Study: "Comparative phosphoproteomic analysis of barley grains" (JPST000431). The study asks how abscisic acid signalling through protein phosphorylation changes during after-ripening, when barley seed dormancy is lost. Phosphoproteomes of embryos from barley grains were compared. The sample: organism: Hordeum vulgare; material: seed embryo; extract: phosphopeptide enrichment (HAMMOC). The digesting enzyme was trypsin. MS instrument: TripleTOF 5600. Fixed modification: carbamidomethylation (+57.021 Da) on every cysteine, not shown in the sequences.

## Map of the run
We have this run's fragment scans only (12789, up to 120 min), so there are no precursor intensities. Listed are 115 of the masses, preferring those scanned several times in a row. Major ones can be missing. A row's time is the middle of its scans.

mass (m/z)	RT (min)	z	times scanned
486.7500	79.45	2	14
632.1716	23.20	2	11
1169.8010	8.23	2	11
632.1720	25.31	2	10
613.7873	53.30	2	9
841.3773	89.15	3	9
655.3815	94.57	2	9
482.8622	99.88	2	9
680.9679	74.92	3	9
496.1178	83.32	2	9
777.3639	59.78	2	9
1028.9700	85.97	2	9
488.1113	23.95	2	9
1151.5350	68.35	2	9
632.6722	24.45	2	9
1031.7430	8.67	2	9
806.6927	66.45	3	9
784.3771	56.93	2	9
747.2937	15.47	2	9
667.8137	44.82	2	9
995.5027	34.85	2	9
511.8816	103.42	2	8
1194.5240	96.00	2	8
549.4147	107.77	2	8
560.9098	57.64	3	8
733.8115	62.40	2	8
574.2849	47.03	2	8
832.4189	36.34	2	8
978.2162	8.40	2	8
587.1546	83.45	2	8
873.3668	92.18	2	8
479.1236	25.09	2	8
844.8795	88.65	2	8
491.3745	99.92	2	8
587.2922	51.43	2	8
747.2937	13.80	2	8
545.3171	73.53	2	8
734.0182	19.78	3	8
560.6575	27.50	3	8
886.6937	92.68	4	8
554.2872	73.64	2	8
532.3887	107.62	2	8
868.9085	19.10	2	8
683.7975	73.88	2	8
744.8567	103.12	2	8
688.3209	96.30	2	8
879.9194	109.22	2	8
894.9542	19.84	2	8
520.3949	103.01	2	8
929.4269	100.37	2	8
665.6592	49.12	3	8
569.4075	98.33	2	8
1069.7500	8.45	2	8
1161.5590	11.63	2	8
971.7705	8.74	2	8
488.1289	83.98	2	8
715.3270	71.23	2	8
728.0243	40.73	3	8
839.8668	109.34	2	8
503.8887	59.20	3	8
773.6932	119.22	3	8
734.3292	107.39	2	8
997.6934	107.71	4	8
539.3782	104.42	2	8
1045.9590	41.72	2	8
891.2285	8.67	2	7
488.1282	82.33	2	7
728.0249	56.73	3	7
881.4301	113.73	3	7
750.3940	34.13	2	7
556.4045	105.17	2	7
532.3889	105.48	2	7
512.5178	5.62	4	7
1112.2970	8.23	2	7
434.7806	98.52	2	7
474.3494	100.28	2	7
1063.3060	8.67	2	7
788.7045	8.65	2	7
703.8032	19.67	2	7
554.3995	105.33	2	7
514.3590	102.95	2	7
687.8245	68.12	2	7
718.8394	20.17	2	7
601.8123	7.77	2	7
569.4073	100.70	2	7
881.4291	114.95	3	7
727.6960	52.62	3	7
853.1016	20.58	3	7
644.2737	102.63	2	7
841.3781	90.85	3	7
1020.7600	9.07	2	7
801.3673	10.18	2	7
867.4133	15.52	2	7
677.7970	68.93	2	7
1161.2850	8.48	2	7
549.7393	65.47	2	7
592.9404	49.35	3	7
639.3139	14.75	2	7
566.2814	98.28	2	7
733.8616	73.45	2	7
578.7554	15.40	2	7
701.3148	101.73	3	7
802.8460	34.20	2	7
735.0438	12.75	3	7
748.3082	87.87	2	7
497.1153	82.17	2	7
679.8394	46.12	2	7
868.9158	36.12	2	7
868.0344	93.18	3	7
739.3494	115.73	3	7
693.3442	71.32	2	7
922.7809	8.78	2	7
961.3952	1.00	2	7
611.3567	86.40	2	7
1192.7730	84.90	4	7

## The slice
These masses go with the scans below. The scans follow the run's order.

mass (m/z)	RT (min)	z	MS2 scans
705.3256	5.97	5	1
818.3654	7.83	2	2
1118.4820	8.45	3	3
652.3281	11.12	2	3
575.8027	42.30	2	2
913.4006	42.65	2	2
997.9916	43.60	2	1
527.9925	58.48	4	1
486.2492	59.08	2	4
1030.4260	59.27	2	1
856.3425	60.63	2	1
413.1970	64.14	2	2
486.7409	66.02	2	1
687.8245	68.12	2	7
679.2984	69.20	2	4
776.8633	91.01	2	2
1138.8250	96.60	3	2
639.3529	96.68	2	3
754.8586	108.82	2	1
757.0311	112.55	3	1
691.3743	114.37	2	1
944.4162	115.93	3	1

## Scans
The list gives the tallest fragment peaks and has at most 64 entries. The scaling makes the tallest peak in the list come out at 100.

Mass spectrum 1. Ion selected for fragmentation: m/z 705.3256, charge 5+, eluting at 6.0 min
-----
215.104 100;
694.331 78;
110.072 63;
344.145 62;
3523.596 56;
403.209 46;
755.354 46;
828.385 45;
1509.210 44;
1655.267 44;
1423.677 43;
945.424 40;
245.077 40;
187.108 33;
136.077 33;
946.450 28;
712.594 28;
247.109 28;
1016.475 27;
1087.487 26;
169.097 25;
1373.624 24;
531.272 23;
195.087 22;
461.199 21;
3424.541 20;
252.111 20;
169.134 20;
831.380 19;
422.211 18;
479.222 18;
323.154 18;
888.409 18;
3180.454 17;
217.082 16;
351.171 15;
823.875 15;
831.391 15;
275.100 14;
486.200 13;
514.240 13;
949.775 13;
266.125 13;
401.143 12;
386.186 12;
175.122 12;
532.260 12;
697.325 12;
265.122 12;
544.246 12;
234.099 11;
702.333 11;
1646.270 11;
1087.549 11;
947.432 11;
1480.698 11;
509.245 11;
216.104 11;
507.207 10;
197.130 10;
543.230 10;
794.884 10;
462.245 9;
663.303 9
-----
Proposed sequence: VDEYGNPVAGHGVGTGMGTHGGVGTGAAAGGHYQPMR
Est. probability: 90%
Annotated peaks:
y1: 175.12
y3: 403.21
y4: 531.27
y5: 694.33
y6: 831.39
y7: 888.41
y9: 1016.48
y14: 1373.62
b2: 215.10
b3: 344.15
b4: 507.21
b9: 945.42
y3-NH3: 386.19
y4-NH3: 514.24
y35-NH3^2+: 1646.27
a2: 187.11
int PV-CO: 169.13
int GH: 195.09
int PV: 197.13
int DE-CO: 217.08
int DE: 245.08
int GHG: 252.11
int AGH: 266.13
int PVAGH: 462.25
H immonium: 110.07
Y immonium: 136.08
b2 M+1: 216.10

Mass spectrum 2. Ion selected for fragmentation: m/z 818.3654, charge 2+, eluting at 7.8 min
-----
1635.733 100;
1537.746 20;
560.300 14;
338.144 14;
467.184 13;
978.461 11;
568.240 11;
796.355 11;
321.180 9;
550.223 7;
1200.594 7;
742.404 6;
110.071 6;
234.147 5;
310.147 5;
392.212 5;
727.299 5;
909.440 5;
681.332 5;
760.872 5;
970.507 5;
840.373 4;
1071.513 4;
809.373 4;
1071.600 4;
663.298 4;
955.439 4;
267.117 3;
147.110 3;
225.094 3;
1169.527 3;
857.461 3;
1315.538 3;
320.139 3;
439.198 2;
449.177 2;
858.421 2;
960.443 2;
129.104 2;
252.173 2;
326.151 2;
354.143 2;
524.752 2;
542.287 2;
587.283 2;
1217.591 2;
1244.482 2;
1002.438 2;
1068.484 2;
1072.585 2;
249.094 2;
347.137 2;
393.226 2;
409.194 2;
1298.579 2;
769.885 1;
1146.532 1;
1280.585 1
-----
Proposed sequence: (+42.01)-ASHETLDLS(+79.97)PAASSK
Est. probability: 99%
Annotated peaks:
y1: 147.11
y2: 234.15
y3: 321.18
y4: 392.21
y6: 560.30
y7: 727.30
y8: 840.37
y10: 1068.48
y11: 1169.53
y12: 1298.58
b3: 338.14
b4: 467.18
b5: 568.24
b6: 681.33
b7: 796.36
b8: 909.44
b12: 1315.54
y6-H2O: 542.29
y8-H3PO4: 742.40
y10-H3PO4: 970.51
y12-H3PO4: 1200.59
y12-H2O: 1280.59
b3-H2O: 320.14
b4-H2O: 449.18
b5-H2O: 550.22
b6-H2O: 663.30
b9-H3PO4: 978.46
b11-H3PO4: 1146.53
b12-H3PO4: 1217.59
a3: 310.15
p-H2O^2+: 809.37
H immonium: 110.07

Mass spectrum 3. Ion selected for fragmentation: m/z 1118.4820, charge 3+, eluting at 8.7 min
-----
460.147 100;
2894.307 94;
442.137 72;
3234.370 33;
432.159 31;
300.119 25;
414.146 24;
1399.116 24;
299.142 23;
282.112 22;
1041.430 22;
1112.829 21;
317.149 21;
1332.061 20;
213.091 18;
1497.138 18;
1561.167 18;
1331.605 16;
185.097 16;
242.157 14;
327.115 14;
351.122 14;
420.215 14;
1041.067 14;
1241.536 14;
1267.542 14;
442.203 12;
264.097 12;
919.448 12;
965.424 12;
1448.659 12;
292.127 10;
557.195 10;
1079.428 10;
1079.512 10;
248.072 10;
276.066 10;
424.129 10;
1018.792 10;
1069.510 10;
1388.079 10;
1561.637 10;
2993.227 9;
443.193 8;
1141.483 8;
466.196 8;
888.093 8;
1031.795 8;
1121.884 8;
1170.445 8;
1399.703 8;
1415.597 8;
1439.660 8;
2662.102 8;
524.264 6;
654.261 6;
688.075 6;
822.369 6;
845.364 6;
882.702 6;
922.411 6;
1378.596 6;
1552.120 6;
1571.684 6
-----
Proposed sequence: DPSCPPPQAYQHPNDVATHACSGNNNYQIT
Est. probability: 90%
Annotated peaks:
y4: 524.26
y25^2+: 1399.12
y26: 2894.31
b2: 213.09
b3: 300.12
b4: 460.15
b5: 557.20
b6: 654.26
b11: 1241.54
b12: 1378.60
b26^2+: 1415.60
b27: 2993.23
b27^2+: 1497.14
b28^2+: 1561.17
b29: 3234.37
b3-H2O: 282.11
b4-H2O: 442.14
b14-H2O: 1571.68
b28-H2O^2+: 1552.12
a4: 432.16
p-NH3^3+: 1112.83
int SC: 248.07

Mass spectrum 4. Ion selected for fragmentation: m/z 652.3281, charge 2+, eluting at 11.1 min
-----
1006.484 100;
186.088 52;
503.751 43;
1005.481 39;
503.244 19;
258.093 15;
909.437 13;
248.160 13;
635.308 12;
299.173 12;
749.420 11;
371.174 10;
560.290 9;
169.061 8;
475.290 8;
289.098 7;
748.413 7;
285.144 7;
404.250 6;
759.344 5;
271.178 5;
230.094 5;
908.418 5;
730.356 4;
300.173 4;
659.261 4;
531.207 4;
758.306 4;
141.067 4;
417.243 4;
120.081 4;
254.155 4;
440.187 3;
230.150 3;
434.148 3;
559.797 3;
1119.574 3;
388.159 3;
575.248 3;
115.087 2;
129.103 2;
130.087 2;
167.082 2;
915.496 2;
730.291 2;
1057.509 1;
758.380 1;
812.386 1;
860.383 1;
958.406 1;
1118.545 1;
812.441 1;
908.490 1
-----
Proposed sequence: ANIPCLCAGVTK
Est. probability: 99%
Annotated peaks:
y2: 248.16
y4: 404.25
y5: 475.29
y6: 635.31
y7: 748.41
y8: 908.42
y9: 1005.48
y9^2+: 503.24
y10^2+: 559.80
b2: 186.09
b3: 299.17
y1-H2O: 129.10
y1-NH3: 130.09
y2-H2O: 230.15
b2-NH3: 169.06
a3: 271.18
int CAG: 289.10
int IPC: 371.17
int PCLC: 531.21
int PCLCAG: 659.26

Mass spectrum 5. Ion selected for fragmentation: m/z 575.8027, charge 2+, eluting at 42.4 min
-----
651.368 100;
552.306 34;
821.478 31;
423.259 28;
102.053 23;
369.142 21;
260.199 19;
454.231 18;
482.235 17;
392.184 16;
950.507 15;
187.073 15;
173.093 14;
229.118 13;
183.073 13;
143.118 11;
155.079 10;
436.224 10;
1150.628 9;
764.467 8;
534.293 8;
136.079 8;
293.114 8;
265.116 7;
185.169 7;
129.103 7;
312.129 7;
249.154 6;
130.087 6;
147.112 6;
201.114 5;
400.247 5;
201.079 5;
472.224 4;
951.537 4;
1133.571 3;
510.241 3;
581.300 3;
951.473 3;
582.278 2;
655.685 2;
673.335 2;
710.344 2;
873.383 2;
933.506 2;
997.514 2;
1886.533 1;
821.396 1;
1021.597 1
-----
Proposed sequence: EAEGIVEYLK
Est. probability: 99%
Annotated peaks:
y1: 147.11
y2: 260.20
y3: 423.26
y4: 552.31
y5: 651.37
y6: 764.47
y7: 821.48
y8: 950.51
y1-H2O: 129.10
y1-NH3: 130.09
y4-H2O: 534.29
y8-NH3: 933.51
b2-H2O: 183.07
b4-H2O: 369.14
b6-H2O: 581.30
b7-H2O: 710.34
b8-H2O: 873.38
a1: 102.05
a2: 173.09
int EG: 187.07
int VE: 229.12
int EY-CO: 265.12
int EY: 293.11
int VEY: 392.18

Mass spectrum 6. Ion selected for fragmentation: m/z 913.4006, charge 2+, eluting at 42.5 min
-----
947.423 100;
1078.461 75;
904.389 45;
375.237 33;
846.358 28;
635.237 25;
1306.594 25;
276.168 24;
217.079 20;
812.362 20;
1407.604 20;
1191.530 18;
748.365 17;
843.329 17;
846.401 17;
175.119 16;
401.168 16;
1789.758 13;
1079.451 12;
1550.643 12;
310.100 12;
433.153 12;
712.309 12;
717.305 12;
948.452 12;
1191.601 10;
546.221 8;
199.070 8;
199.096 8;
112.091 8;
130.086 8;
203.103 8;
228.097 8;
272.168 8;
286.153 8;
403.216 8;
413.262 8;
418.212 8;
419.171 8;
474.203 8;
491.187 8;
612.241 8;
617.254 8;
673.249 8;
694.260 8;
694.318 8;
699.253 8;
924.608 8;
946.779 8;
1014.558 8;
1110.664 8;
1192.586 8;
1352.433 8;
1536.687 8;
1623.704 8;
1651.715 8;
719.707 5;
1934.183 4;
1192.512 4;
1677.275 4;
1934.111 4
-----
Proposed sequence: TTSETDLMTEY(+79.97)VVTR
Est. probability: 99%
Annotated peaks:
y1: 175.12
y2: 276.17
y3: 375.24
y7: 947.42
y8: 1078.46
y9: 1191.53
y10: 1306.59
y11: 1407.60
y12: 1536.69
y13: 1623.70
y13^2+: 812.36
b2: 203.10
b4: 419.17
b13: 1550.64
b4-H2O: 401.17
p-H2O^2+: 904.39

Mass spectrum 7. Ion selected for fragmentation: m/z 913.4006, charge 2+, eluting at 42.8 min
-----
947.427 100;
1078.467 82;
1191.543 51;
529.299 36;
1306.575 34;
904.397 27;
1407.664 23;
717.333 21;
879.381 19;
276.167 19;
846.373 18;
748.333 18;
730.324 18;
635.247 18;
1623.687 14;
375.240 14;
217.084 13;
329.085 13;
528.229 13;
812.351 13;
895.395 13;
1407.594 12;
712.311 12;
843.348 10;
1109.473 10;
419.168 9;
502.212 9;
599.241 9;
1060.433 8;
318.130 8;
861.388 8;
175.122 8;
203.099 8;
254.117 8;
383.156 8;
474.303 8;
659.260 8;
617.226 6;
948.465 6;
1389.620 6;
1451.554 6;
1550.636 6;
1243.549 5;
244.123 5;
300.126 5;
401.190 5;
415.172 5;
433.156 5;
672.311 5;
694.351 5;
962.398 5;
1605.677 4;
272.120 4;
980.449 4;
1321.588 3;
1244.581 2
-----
Same precursor as scan 6 and at about the same time. The peaks in common include scan 6's y2, y3, y7, y8, y9, y10, y13 and y13^2+.
Proposed sequence: TTSETDLMTEY(+79.97)VVTR
Est. probability: 99%
Annotated peaks:
y1: 175.12
y2: 276.17
y3: 375.24
y4: 474.30
y5: 717.33
y6: 846.37
y7: 947.43
y8: 1078.47
y9: 1191.54
y10: 1306.58
y13: 1623.69
y13^2+: 812.35
b2: 203.10
b6: 635.25
b7: 748.33
b8: 879.38
b10: 1109.47
b12: 1451.55
b13: 1550.64
y8-H2O: 1060.43
y11-H2O: 1389.62
y13-H2O: 1605.68
b3-H2O: 272.12
b5-H2O: 502.21
b7-H2O: 730.32
b9-H2O: 962.40
p-H2O^2+: 904.40
int SE: 217.08
int TSE: 318.13
int SETD: 433.16

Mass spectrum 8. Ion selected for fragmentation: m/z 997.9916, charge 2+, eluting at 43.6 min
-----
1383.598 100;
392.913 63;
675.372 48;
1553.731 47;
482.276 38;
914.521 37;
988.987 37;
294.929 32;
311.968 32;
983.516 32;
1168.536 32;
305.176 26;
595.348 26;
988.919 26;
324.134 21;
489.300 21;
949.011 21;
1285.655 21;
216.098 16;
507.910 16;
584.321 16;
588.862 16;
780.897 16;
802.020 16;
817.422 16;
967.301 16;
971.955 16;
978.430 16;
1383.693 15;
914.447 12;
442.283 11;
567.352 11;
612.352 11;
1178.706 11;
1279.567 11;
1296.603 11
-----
Proposed sequence: QSLIGISQSS(+79.97)PAAGEALSAK
Est. probability: 80%
Competing matches: QSLIGISQS(+79.97)SPAAGEALSAK (10%)
Positional isomers that this scan does not fully resolve.
Annotated peaks under the best match:
y3: 305.18
y5: 489.30
y7: 675.37
y12: 1168.54
y13: 1296.60
y14: 1383.60
y16: 1553.73
b2: 216.10
y13-NH3: 1279.57
y14-H3PO4: 1285.66
b6-NH3: 595.35
b10-H3PO4: 983.52
p-H3PO4^2+: 949.01
p-H2O^2+: 988.99

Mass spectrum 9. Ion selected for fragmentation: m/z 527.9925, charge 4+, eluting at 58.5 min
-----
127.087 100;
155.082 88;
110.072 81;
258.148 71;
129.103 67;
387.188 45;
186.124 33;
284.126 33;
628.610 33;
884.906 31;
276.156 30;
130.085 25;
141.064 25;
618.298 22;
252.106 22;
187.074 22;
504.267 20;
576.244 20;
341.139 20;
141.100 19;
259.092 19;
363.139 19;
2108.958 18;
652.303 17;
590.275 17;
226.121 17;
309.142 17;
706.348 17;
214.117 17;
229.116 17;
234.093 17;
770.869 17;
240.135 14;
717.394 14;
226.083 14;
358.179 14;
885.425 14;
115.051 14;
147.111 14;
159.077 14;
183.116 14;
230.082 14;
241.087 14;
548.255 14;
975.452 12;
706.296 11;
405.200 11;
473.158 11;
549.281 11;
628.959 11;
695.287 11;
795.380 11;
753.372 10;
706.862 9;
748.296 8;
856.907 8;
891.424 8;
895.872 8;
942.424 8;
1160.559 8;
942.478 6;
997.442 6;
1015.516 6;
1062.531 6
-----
Proposed sequence: GPADGGNEGGHGKEEVNVEEK
Est. probability: 99%
Annotated peaks:
y1: 147.11
y2: 276.16
y3: 405.20
y4: 504.27
y5: 618.30
y8: 975.45
y10: 1160.56
y13^2+: 706.35
y14^2+: 770.87
y17^2+: 884.91
y17^3+: 590.28
y18^2+: 942.42
y18^3+: 628.61
y19^3+: 652.30
b2: 155.08
b3: 226.12
y1-H2O: 129.10
y1-NH3: 130.09
y2-H2O: 258.15
y3-H2O: 387.19
a2: 127.09
p: 2108.96
int GG: 115.05
int AD-CO: 159.08
int GK: 186.12
int AD: 187.07
int VN: 214.12
int EV: 229.12
int EE: 259.09
int PAD: 284.13
H immonium: 110.07

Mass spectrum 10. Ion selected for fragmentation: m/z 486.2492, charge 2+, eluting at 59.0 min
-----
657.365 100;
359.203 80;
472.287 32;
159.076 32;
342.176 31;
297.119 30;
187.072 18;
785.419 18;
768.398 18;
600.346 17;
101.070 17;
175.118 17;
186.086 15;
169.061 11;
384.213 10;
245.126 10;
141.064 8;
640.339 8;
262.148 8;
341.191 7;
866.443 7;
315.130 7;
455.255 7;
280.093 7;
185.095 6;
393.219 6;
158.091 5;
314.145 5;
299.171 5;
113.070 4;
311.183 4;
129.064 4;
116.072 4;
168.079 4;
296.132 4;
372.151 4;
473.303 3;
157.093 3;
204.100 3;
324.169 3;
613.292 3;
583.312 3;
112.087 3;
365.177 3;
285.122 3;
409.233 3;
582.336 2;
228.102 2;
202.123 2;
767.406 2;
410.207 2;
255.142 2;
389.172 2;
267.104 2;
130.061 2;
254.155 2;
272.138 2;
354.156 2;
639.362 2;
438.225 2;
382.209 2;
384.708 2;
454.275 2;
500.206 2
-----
Proposed sequence: DAQGQLPSR
Est. probability: 99%
Annotated peaks:
y1: 175.12
y2: 262.15
y3: 359.20
y4: 472.29
y5: 600.35
y6: 657.37
y7: 785.42
y7^2+: 393.22
b2: 187.07
b3: 315.13
b4: 372.15
b5: 500.21
b6: 613.29
y1-NH3: 158.09
y2-NH3: 245.13
y3-H2O: 341.19
y3-NH3: 342.18
y4-H2O: 454.28
y4-NH3: 455.26
y5-H2O: 582.34
y5-NH3: 583.31
y6-H2O: 639.36
y6-NH3: 640.34
y7-H2O: 767.41
y7-NH3: 768.40
y7-H2O^2+: 384.21
y7-NH3^2+: 384.71
b2-H2O: 169.06
b3-H2O: 297.12
a2: 159.08
int QG: 186.09
int GQL: 299.17
int QGQ: 314.15
Q immonium: 101.07
R-NH3 immonium: 112.09

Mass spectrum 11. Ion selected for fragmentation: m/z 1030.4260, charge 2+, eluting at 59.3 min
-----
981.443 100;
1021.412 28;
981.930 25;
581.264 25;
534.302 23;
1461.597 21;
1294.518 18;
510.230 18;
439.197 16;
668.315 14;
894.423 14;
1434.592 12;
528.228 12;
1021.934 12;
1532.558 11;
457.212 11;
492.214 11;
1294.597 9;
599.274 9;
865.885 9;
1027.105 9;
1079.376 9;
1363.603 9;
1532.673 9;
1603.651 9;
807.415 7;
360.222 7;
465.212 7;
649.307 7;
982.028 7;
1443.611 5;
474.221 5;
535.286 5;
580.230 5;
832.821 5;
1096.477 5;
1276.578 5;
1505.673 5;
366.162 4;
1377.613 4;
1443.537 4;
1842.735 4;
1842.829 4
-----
Proposed sequence: SGSGPAAAS(+79.97)PTDSSGTDSSAAAK
Est. probability: 90%
Annotated peaks:
y4: 360.22
y7: 649.31
y10: 894.42
y11: 981.44
y12: 1096.48
y14: 1294.60
y15: 1461.60
y17: 1603.65
b6: 457.21
b8: 599.27
b21: 1842.74
y14-H2O: 1276.58
y15-H3PO4: 1363.60
y15-H2O: 1443.54
y17-H3PO4: 1505.67
y20-H3PO4^2+: 865.89
b6-H2O: 439.20
b7-H2O: 510.23
b8-H2O: 581.26
p-H2O^2+: 1021.41

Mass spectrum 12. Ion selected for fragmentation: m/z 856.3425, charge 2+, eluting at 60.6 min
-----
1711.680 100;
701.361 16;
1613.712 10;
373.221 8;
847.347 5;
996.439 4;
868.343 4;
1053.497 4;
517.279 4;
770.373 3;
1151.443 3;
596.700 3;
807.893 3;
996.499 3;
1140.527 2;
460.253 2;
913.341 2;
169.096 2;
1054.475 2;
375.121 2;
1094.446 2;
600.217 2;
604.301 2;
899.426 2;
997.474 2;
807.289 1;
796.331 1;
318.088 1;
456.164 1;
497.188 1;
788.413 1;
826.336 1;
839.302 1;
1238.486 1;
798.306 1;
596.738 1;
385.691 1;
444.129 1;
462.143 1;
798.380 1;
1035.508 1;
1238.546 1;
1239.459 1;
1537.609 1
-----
Proposed sequence: VGSDDSGPES(+79.97)PSGSPTR
Est. probability: 99%
Annotated peaks:
y3: 373.22
y4: 460.25
y5: 517.28
y6: 604.30
y7: 701.36
y8: 868.34
y10: 1094.45
y12: 1238.49
y8-H3PO4: 770.37
y8-H3PO4^2+: 385.69
y9-H3PO4: 899.43
y11-H3PO4: 1053.50
y12-H3PO4: 1140.53
y15-H2O: 1537.61
y16-NH3^2+: 798.31
b5-H2O: 456.16
b7-H2O: 600.22
b9-H2O: 826.34
b10-H3PO4: 913.34
p-H2O^2+: 847.35
p: 1711.68

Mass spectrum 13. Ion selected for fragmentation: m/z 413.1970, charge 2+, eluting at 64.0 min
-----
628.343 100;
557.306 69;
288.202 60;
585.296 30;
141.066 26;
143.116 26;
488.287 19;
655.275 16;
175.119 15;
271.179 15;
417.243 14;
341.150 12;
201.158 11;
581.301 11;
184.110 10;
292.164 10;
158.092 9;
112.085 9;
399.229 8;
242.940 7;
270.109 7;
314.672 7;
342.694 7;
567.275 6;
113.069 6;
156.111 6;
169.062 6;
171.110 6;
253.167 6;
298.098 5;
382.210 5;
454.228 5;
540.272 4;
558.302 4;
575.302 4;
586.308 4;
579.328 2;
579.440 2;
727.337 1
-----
Proposed sequence: VAS(+79.97)AEIR
Est. probability: 99%
Annotated peaks:
y1: 175.12
y2: 288.20
y3: 417.24
y4: 488.29
y5: 655.28
b2: 171.11
y1-NH3: 158.09
y2-NH3: 271.18
y3-H2O: 399.23
y5-H3PO4: 557.31
y6-H3PO4: 628.34
y6-H3PO4^2+: 314.67
a2: 143.12
R-NH3 immonium: 112.09

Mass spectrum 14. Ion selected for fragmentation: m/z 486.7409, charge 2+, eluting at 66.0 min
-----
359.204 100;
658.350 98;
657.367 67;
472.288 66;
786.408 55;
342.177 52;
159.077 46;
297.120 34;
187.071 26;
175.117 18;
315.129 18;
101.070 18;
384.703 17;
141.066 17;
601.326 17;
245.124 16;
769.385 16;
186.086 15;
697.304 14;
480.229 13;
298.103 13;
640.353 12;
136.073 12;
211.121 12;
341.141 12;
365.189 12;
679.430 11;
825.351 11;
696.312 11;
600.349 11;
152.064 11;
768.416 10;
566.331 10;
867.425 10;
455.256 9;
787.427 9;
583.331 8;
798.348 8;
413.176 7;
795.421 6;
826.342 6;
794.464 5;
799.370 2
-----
Compared with scan 10, this peptide measures about 0.98 Da heavier. The peaks in common include scan 10's b2, b3, y1, y3 and y4. Moved by the same mass: that scan's y5 to 601.33, y6 to 658.35, y7 to 786.41.
Proposed sequence: DAQGQ(+0.98)LPSR
Est. probability: 95%
Annotated peaks:
y1: 175.12
y3: 359.20
y4: 472.29
y5: 601.33
y6: 658.35
y7: 786.41
b2: 187.07
b3: 315.13
b8: 798.35
y2-NH3: 245.12
y3-NH3: 342.18
y4-NH3: 455.26
y7-NH3: 769.39
y7-H2O^2+: 384.70
b3-H2O: 297.12
b3-NH3: 298.10
a2: 159.08
int QG: 186.09
Q immonium: 101.07

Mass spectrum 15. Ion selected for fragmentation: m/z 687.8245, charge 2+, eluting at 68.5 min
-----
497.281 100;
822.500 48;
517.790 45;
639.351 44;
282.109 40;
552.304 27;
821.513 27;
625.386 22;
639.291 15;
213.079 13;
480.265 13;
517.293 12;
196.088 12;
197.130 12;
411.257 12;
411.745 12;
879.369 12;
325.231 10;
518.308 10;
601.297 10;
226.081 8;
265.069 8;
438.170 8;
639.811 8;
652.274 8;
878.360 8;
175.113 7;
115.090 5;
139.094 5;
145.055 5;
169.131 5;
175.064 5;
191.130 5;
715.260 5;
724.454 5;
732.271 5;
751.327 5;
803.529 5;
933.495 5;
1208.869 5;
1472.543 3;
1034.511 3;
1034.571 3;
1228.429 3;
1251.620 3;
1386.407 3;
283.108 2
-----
Proposed sequence: S(+79.97)SSPDPVKPPQR
Est. probability: 65%
Competing matches: SS(+79.97)SPDPVKPPQR (15%); SSS(+79.97)PDPVKPPQR (10%)
Positional isomers that this scan does not fully resolve.
Annotated peaks under the best match:
y4: 497.28
y5: 625.39
y6: 724.45
y7: 821.51
y7^2+: 411.26
y9^2+: 517.29
b8: 878.36
y4-NH3: 480.27
y10-NH3^2+: 552.30
b7-H2O: 732.27

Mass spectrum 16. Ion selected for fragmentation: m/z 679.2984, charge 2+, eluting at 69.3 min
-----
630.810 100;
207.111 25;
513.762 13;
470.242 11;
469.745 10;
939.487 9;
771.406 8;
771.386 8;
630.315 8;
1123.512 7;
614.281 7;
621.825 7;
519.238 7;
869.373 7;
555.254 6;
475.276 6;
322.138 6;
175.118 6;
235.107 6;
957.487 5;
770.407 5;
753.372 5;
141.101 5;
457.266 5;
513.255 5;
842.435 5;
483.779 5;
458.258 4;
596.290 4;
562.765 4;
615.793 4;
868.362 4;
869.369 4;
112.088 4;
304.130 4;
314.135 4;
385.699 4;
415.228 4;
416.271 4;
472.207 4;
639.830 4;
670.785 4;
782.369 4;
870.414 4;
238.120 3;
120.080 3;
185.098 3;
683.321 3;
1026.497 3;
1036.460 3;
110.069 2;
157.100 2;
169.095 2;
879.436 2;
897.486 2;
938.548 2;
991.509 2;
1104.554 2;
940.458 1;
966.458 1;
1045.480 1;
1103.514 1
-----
Proposed sequence: SFSPAPT(+79.97)DSGRR
Est. probability: 45%
Competing matches: SFSPAPTDS(+79.97)GRR (40%)
Positional isomers that this scan does not fully resolve.
Annotated peaks under the best match:
y1: 175.12
y4: 475.28
y7: 868.36
y9: 1036.46
b2: 235.11
b3: 322.14
y4-H2O: 457.27
y7-H3PO4^2+: 385.70
y9-H3PO4^2+: 469.75
y10-H3PO4^2+: 513.26
b3-H2O: 304.13
a2: 207.11
p-NH3^2+: 670.79
R-NH3 immonium: 112.09
F immonium: 120.08
y7 M+1: 869.37

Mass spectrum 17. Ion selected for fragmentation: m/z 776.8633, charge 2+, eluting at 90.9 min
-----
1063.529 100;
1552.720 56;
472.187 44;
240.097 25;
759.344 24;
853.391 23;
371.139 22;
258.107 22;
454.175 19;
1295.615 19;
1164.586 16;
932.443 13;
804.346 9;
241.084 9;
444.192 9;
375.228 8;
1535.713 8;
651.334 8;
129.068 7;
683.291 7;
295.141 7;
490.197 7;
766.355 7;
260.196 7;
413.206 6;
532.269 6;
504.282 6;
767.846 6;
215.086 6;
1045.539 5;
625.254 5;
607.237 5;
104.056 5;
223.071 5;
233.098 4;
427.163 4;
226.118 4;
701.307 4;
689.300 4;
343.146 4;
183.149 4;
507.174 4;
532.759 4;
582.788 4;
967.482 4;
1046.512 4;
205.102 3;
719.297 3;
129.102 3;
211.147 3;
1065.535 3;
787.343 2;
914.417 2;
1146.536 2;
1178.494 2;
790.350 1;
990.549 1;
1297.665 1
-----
Proposed sequence: EQMTPLSDFEDKL
Est. probability: 99%
Annotated peaks:
y2: 260.20
y3: 375.23
y5: 651.33
y6: 766.36
y7: 853.39
y9: 1063.53
y9^2+: 532.27
y10: 1164.59
y10^2+: 582.79
y11: 1295.62
b2: 258.11
b4: 490.20
b10: 1178.49
y9-H2O: 1045.54
y9-NH3: 1046.51
b2-H2O: 240.10
b2-NH3: 241.08
b3-H2O: 371.14
b4-H2O: 472.19
p-H2O^2+: 767.85
p: 1552.72
int PLSD: 413.21
int DFED: 507.17

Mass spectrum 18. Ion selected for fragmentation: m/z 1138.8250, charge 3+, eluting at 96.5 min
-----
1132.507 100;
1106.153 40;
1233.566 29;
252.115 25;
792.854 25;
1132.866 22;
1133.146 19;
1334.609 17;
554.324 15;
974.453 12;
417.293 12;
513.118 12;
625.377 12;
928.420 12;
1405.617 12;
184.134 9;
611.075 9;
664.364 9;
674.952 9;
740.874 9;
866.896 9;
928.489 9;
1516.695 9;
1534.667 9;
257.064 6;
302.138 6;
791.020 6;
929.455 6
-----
Proposed sequence: RFLHASTDSEEGANS(+79.97)PTEATTPNQESTEEAK
Est. probability: 40%
Competing matches: RFLHASTDS(+79.97)EEGANSPTEATTPNQESTEEAK (5%); RFLHAS(+79.97)TDSEEGANSPTEATTPNQESTEEAK (5%)
Positional isomers that this scan does not fully resolve.
Annotated peaks under the best match:
y10: 1132.51
y11: 1233.57
y12: 1334.61
y13: 1405.62
y14: 1534.67
y16^2+: 866.90
b4: 554.32
y14-H2O: 1516.70
b15-H3PO4^2+: 792.85
p-H3PO4^3+: 1106.15
p-NH3^3+: 1133.15

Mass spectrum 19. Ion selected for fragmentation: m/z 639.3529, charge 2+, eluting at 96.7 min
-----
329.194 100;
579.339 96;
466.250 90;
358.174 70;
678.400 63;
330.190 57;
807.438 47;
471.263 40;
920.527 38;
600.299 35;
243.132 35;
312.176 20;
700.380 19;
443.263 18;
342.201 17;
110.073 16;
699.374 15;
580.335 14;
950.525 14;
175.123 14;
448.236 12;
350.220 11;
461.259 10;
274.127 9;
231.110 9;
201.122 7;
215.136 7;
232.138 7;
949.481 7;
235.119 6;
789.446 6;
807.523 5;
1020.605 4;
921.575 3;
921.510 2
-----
Proposed sequence: (-17.03)-QFVLEVIHPGR
Est. probability: 75%
Competing matches: (-17.03)-QFVLEVLHPGR (20%)
I/L variants: identical fragment masses.
Annotated peaks under the best match:
y2: 232.14
y3: 329.19
y4: 466.25
y5: 579.34
y6: 678.40
y7: 807.44
y8: 920.53
b3: 358.17
b4: 471.26
b5: 600.30
b6: 699.37
y4-H2O: 448.24
y7-H2O: 789.45
a2: 231.11
a4: 443.26
int LE-CO: 215.14
int HP: 235.12
int LE: 243.13
int VLE: 342.20
int VIH: 350.22
H immonium: 110.07

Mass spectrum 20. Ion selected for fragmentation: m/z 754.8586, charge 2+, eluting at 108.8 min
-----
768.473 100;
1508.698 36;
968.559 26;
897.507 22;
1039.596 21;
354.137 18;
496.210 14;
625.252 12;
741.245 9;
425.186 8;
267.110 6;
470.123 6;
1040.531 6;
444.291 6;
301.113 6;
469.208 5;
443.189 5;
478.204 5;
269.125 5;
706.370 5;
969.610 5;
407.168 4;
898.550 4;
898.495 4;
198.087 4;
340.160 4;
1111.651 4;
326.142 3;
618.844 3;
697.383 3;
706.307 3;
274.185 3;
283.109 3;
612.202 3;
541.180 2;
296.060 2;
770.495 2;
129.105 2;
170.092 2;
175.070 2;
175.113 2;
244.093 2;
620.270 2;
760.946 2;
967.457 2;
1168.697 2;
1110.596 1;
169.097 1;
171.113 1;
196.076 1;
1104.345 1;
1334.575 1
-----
Proposed sequence: SSS(+79.97)GAAAEPQVAVVR
Est. probability: 90%
Annotated peaks:
y2: 274.19
y4: 444.29
y7: 768.47
y8: 897.51
y9: 968.56
y10: 1039.60
b2: 175.07
b5: 470.12
b7: 612.20
b8: 741.25
b14: 1334.58
y13-H3PO4^2+: 618.84
b3-H3PO4: 244.09
b4-H3PO4: 301.11
b6-H3PO4: 443.19
b11-H3PO4: 967.46
p: 1508.70
int VA: 171.11

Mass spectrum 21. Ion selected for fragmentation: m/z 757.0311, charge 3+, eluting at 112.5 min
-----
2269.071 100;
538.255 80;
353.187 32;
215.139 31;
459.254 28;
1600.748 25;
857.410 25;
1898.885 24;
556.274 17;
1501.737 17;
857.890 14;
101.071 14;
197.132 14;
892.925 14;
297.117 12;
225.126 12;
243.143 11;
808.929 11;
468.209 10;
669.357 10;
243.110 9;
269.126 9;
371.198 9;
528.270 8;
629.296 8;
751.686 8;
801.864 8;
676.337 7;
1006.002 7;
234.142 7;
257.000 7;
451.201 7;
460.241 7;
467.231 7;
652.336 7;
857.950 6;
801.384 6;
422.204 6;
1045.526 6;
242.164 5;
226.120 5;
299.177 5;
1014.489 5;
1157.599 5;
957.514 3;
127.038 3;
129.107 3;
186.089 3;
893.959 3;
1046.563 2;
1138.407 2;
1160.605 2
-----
Proposed sequence: ELQNALSQQSSSTRLS(+79.97)PQSK
Est. probability: 75%
Annotated peaks:
y2: 234.14
y4: 459.25
y11^2+: 629.30
y14: 1600.75
y15^2+: 857.41
y16^2+: 892.93
y17: 1898.89
b3: 371.20
b5: 556.27
b6: 669.36
y5-H3PO4: 528.27
b2-H2O: 225.13
b3-H2O: 353.19
b4-H2O: 467.23
b4-NH3: 468.21
b5-H2O: 538.26
b6-NH3: 652.34
a2: 215.14
p: 2269.07
int NA: 186.09
int PQ: 226.12
int QN: 243.11
Q immonium: 101.07

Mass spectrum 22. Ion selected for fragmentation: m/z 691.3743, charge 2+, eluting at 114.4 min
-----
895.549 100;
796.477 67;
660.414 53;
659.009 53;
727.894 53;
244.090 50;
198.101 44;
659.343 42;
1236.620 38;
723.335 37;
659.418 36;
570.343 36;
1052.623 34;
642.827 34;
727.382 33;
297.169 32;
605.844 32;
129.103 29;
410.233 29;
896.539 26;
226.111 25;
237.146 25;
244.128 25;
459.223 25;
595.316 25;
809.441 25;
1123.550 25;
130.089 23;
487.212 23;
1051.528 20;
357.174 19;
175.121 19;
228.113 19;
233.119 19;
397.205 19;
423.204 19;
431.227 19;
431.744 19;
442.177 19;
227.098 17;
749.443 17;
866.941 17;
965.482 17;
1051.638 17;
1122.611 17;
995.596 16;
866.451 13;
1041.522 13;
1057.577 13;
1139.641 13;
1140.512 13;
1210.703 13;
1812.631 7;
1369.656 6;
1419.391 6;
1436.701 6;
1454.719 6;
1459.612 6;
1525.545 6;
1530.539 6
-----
Proposed sequence: GDASGVVHLQSAIK
Est. probability: 90%
Annotated peaks:
y6: 659.42
y7: 796.48
y8: 895.55
y10: 1051.64
b3: 244.09
b6: 487.21
b8: 723.34
b11: 1051.53
y1-H2O: 129.10
y1-NH3: 130.09
a6: 459.22

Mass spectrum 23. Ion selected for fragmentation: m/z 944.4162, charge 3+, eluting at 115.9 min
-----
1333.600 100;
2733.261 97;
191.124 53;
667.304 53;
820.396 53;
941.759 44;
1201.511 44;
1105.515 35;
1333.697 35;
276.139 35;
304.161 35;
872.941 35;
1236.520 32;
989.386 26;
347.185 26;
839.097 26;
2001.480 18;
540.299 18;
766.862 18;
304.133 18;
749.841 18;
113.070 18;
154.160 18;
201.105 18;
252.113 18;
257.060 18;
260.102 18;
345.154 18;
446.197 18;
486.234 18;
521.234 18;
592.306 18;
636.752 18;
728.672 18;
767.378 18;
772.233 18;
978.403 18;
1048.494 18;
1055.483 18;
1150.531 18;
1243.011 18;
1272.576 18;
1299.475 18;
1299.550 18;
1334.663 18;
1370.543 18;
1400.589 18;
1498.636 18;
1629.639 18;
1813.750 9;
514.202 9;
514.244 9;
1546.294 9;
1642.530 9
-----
Proposed sequence: AFGASSAGDRS(+79.97)PDAKPMGLDAQTSEER
Est. probability: 75%
Competing matches: AFGASS(+79.97)AGDRSPDAKPMGLDAQTSEER (10%)
Positional isomers that this scan does not fully resolve.
Annotated peaks under the best match:
y2: 304.16
y9: 1048.49
y10: 1105.52
y12: 1333.60
y12^2+: 667.30
y14^2+: 766.86
b3: 276.14
b6: 521.23
b13: 1299.48
b14: 1370.54
b15: 1498.64
y4-NH3^2+: 252.11
y22-H3PO4^2+: 1150.53
b2-H2O: 201.11
b13-H3PO4: 1201.51
b14-H3PO4: 1272.58

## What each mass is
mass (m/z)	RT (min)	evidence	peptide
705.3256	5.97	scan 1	VDEYGNPVAGHGVGTGMGTHGGVGTGAAAGGHYQPMR
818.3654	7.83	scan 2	(+42.01)-ASHETLDLS(+79.97)PAASSK
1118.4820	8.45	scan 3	DPSCPPPQAYQHPNDVATHACSGNNNYQIT
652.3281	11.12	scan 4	ANIPCLCAGVTK
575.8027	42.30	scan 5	EAEGIVEYLK
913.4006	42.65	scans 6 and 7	TTSETDLMTEY(+79.97)VVTR
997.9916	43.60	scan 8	QSLIGISQSS(+79.97)PAAGEALSAK (site uncertain)
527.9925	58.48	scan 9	GPADGGNEGGHGKEEVNVEEK
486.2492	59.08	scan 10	DAQGQLPSR
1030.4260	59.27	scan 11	SGSGPAAAS(+79.97)PTDSSGTDSSAAAK
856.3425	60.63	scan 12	VGSDDSGPES(+79.97)PSGSPTR
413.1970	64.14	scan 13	VAS(+79.97)AEIR
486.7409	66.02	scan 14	DAQGQ(+0.98)LPSR
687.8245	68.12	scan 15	S(+79.97)SSPDPVKPPQR (site uncertain)
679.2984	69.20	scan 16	SFSPAPT(+79.97)DSGRR (site uncertain)
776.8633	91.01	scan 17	EQMTPLSDFEDKL
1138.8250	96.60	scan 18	RFLHASTDSEEGANS(+79.97)PTEATTPNQESTEEAK (only a guess)
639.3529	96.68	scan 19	(-17.03)-QFVLEVIHPGR (I or L uncertain)
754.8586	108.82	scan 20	SSS(+79.97)GAAAEPQVAVVR
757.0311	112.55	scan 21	ELQNALSQQSSSTRLS(+79.97)PQSK (uncertain)
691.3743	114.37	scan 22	GDASGVVHLQSAIK
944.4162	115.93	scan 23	AFGASSAGDRS(+79.97)PDAKPMGLDAQTSEER (site uncertain)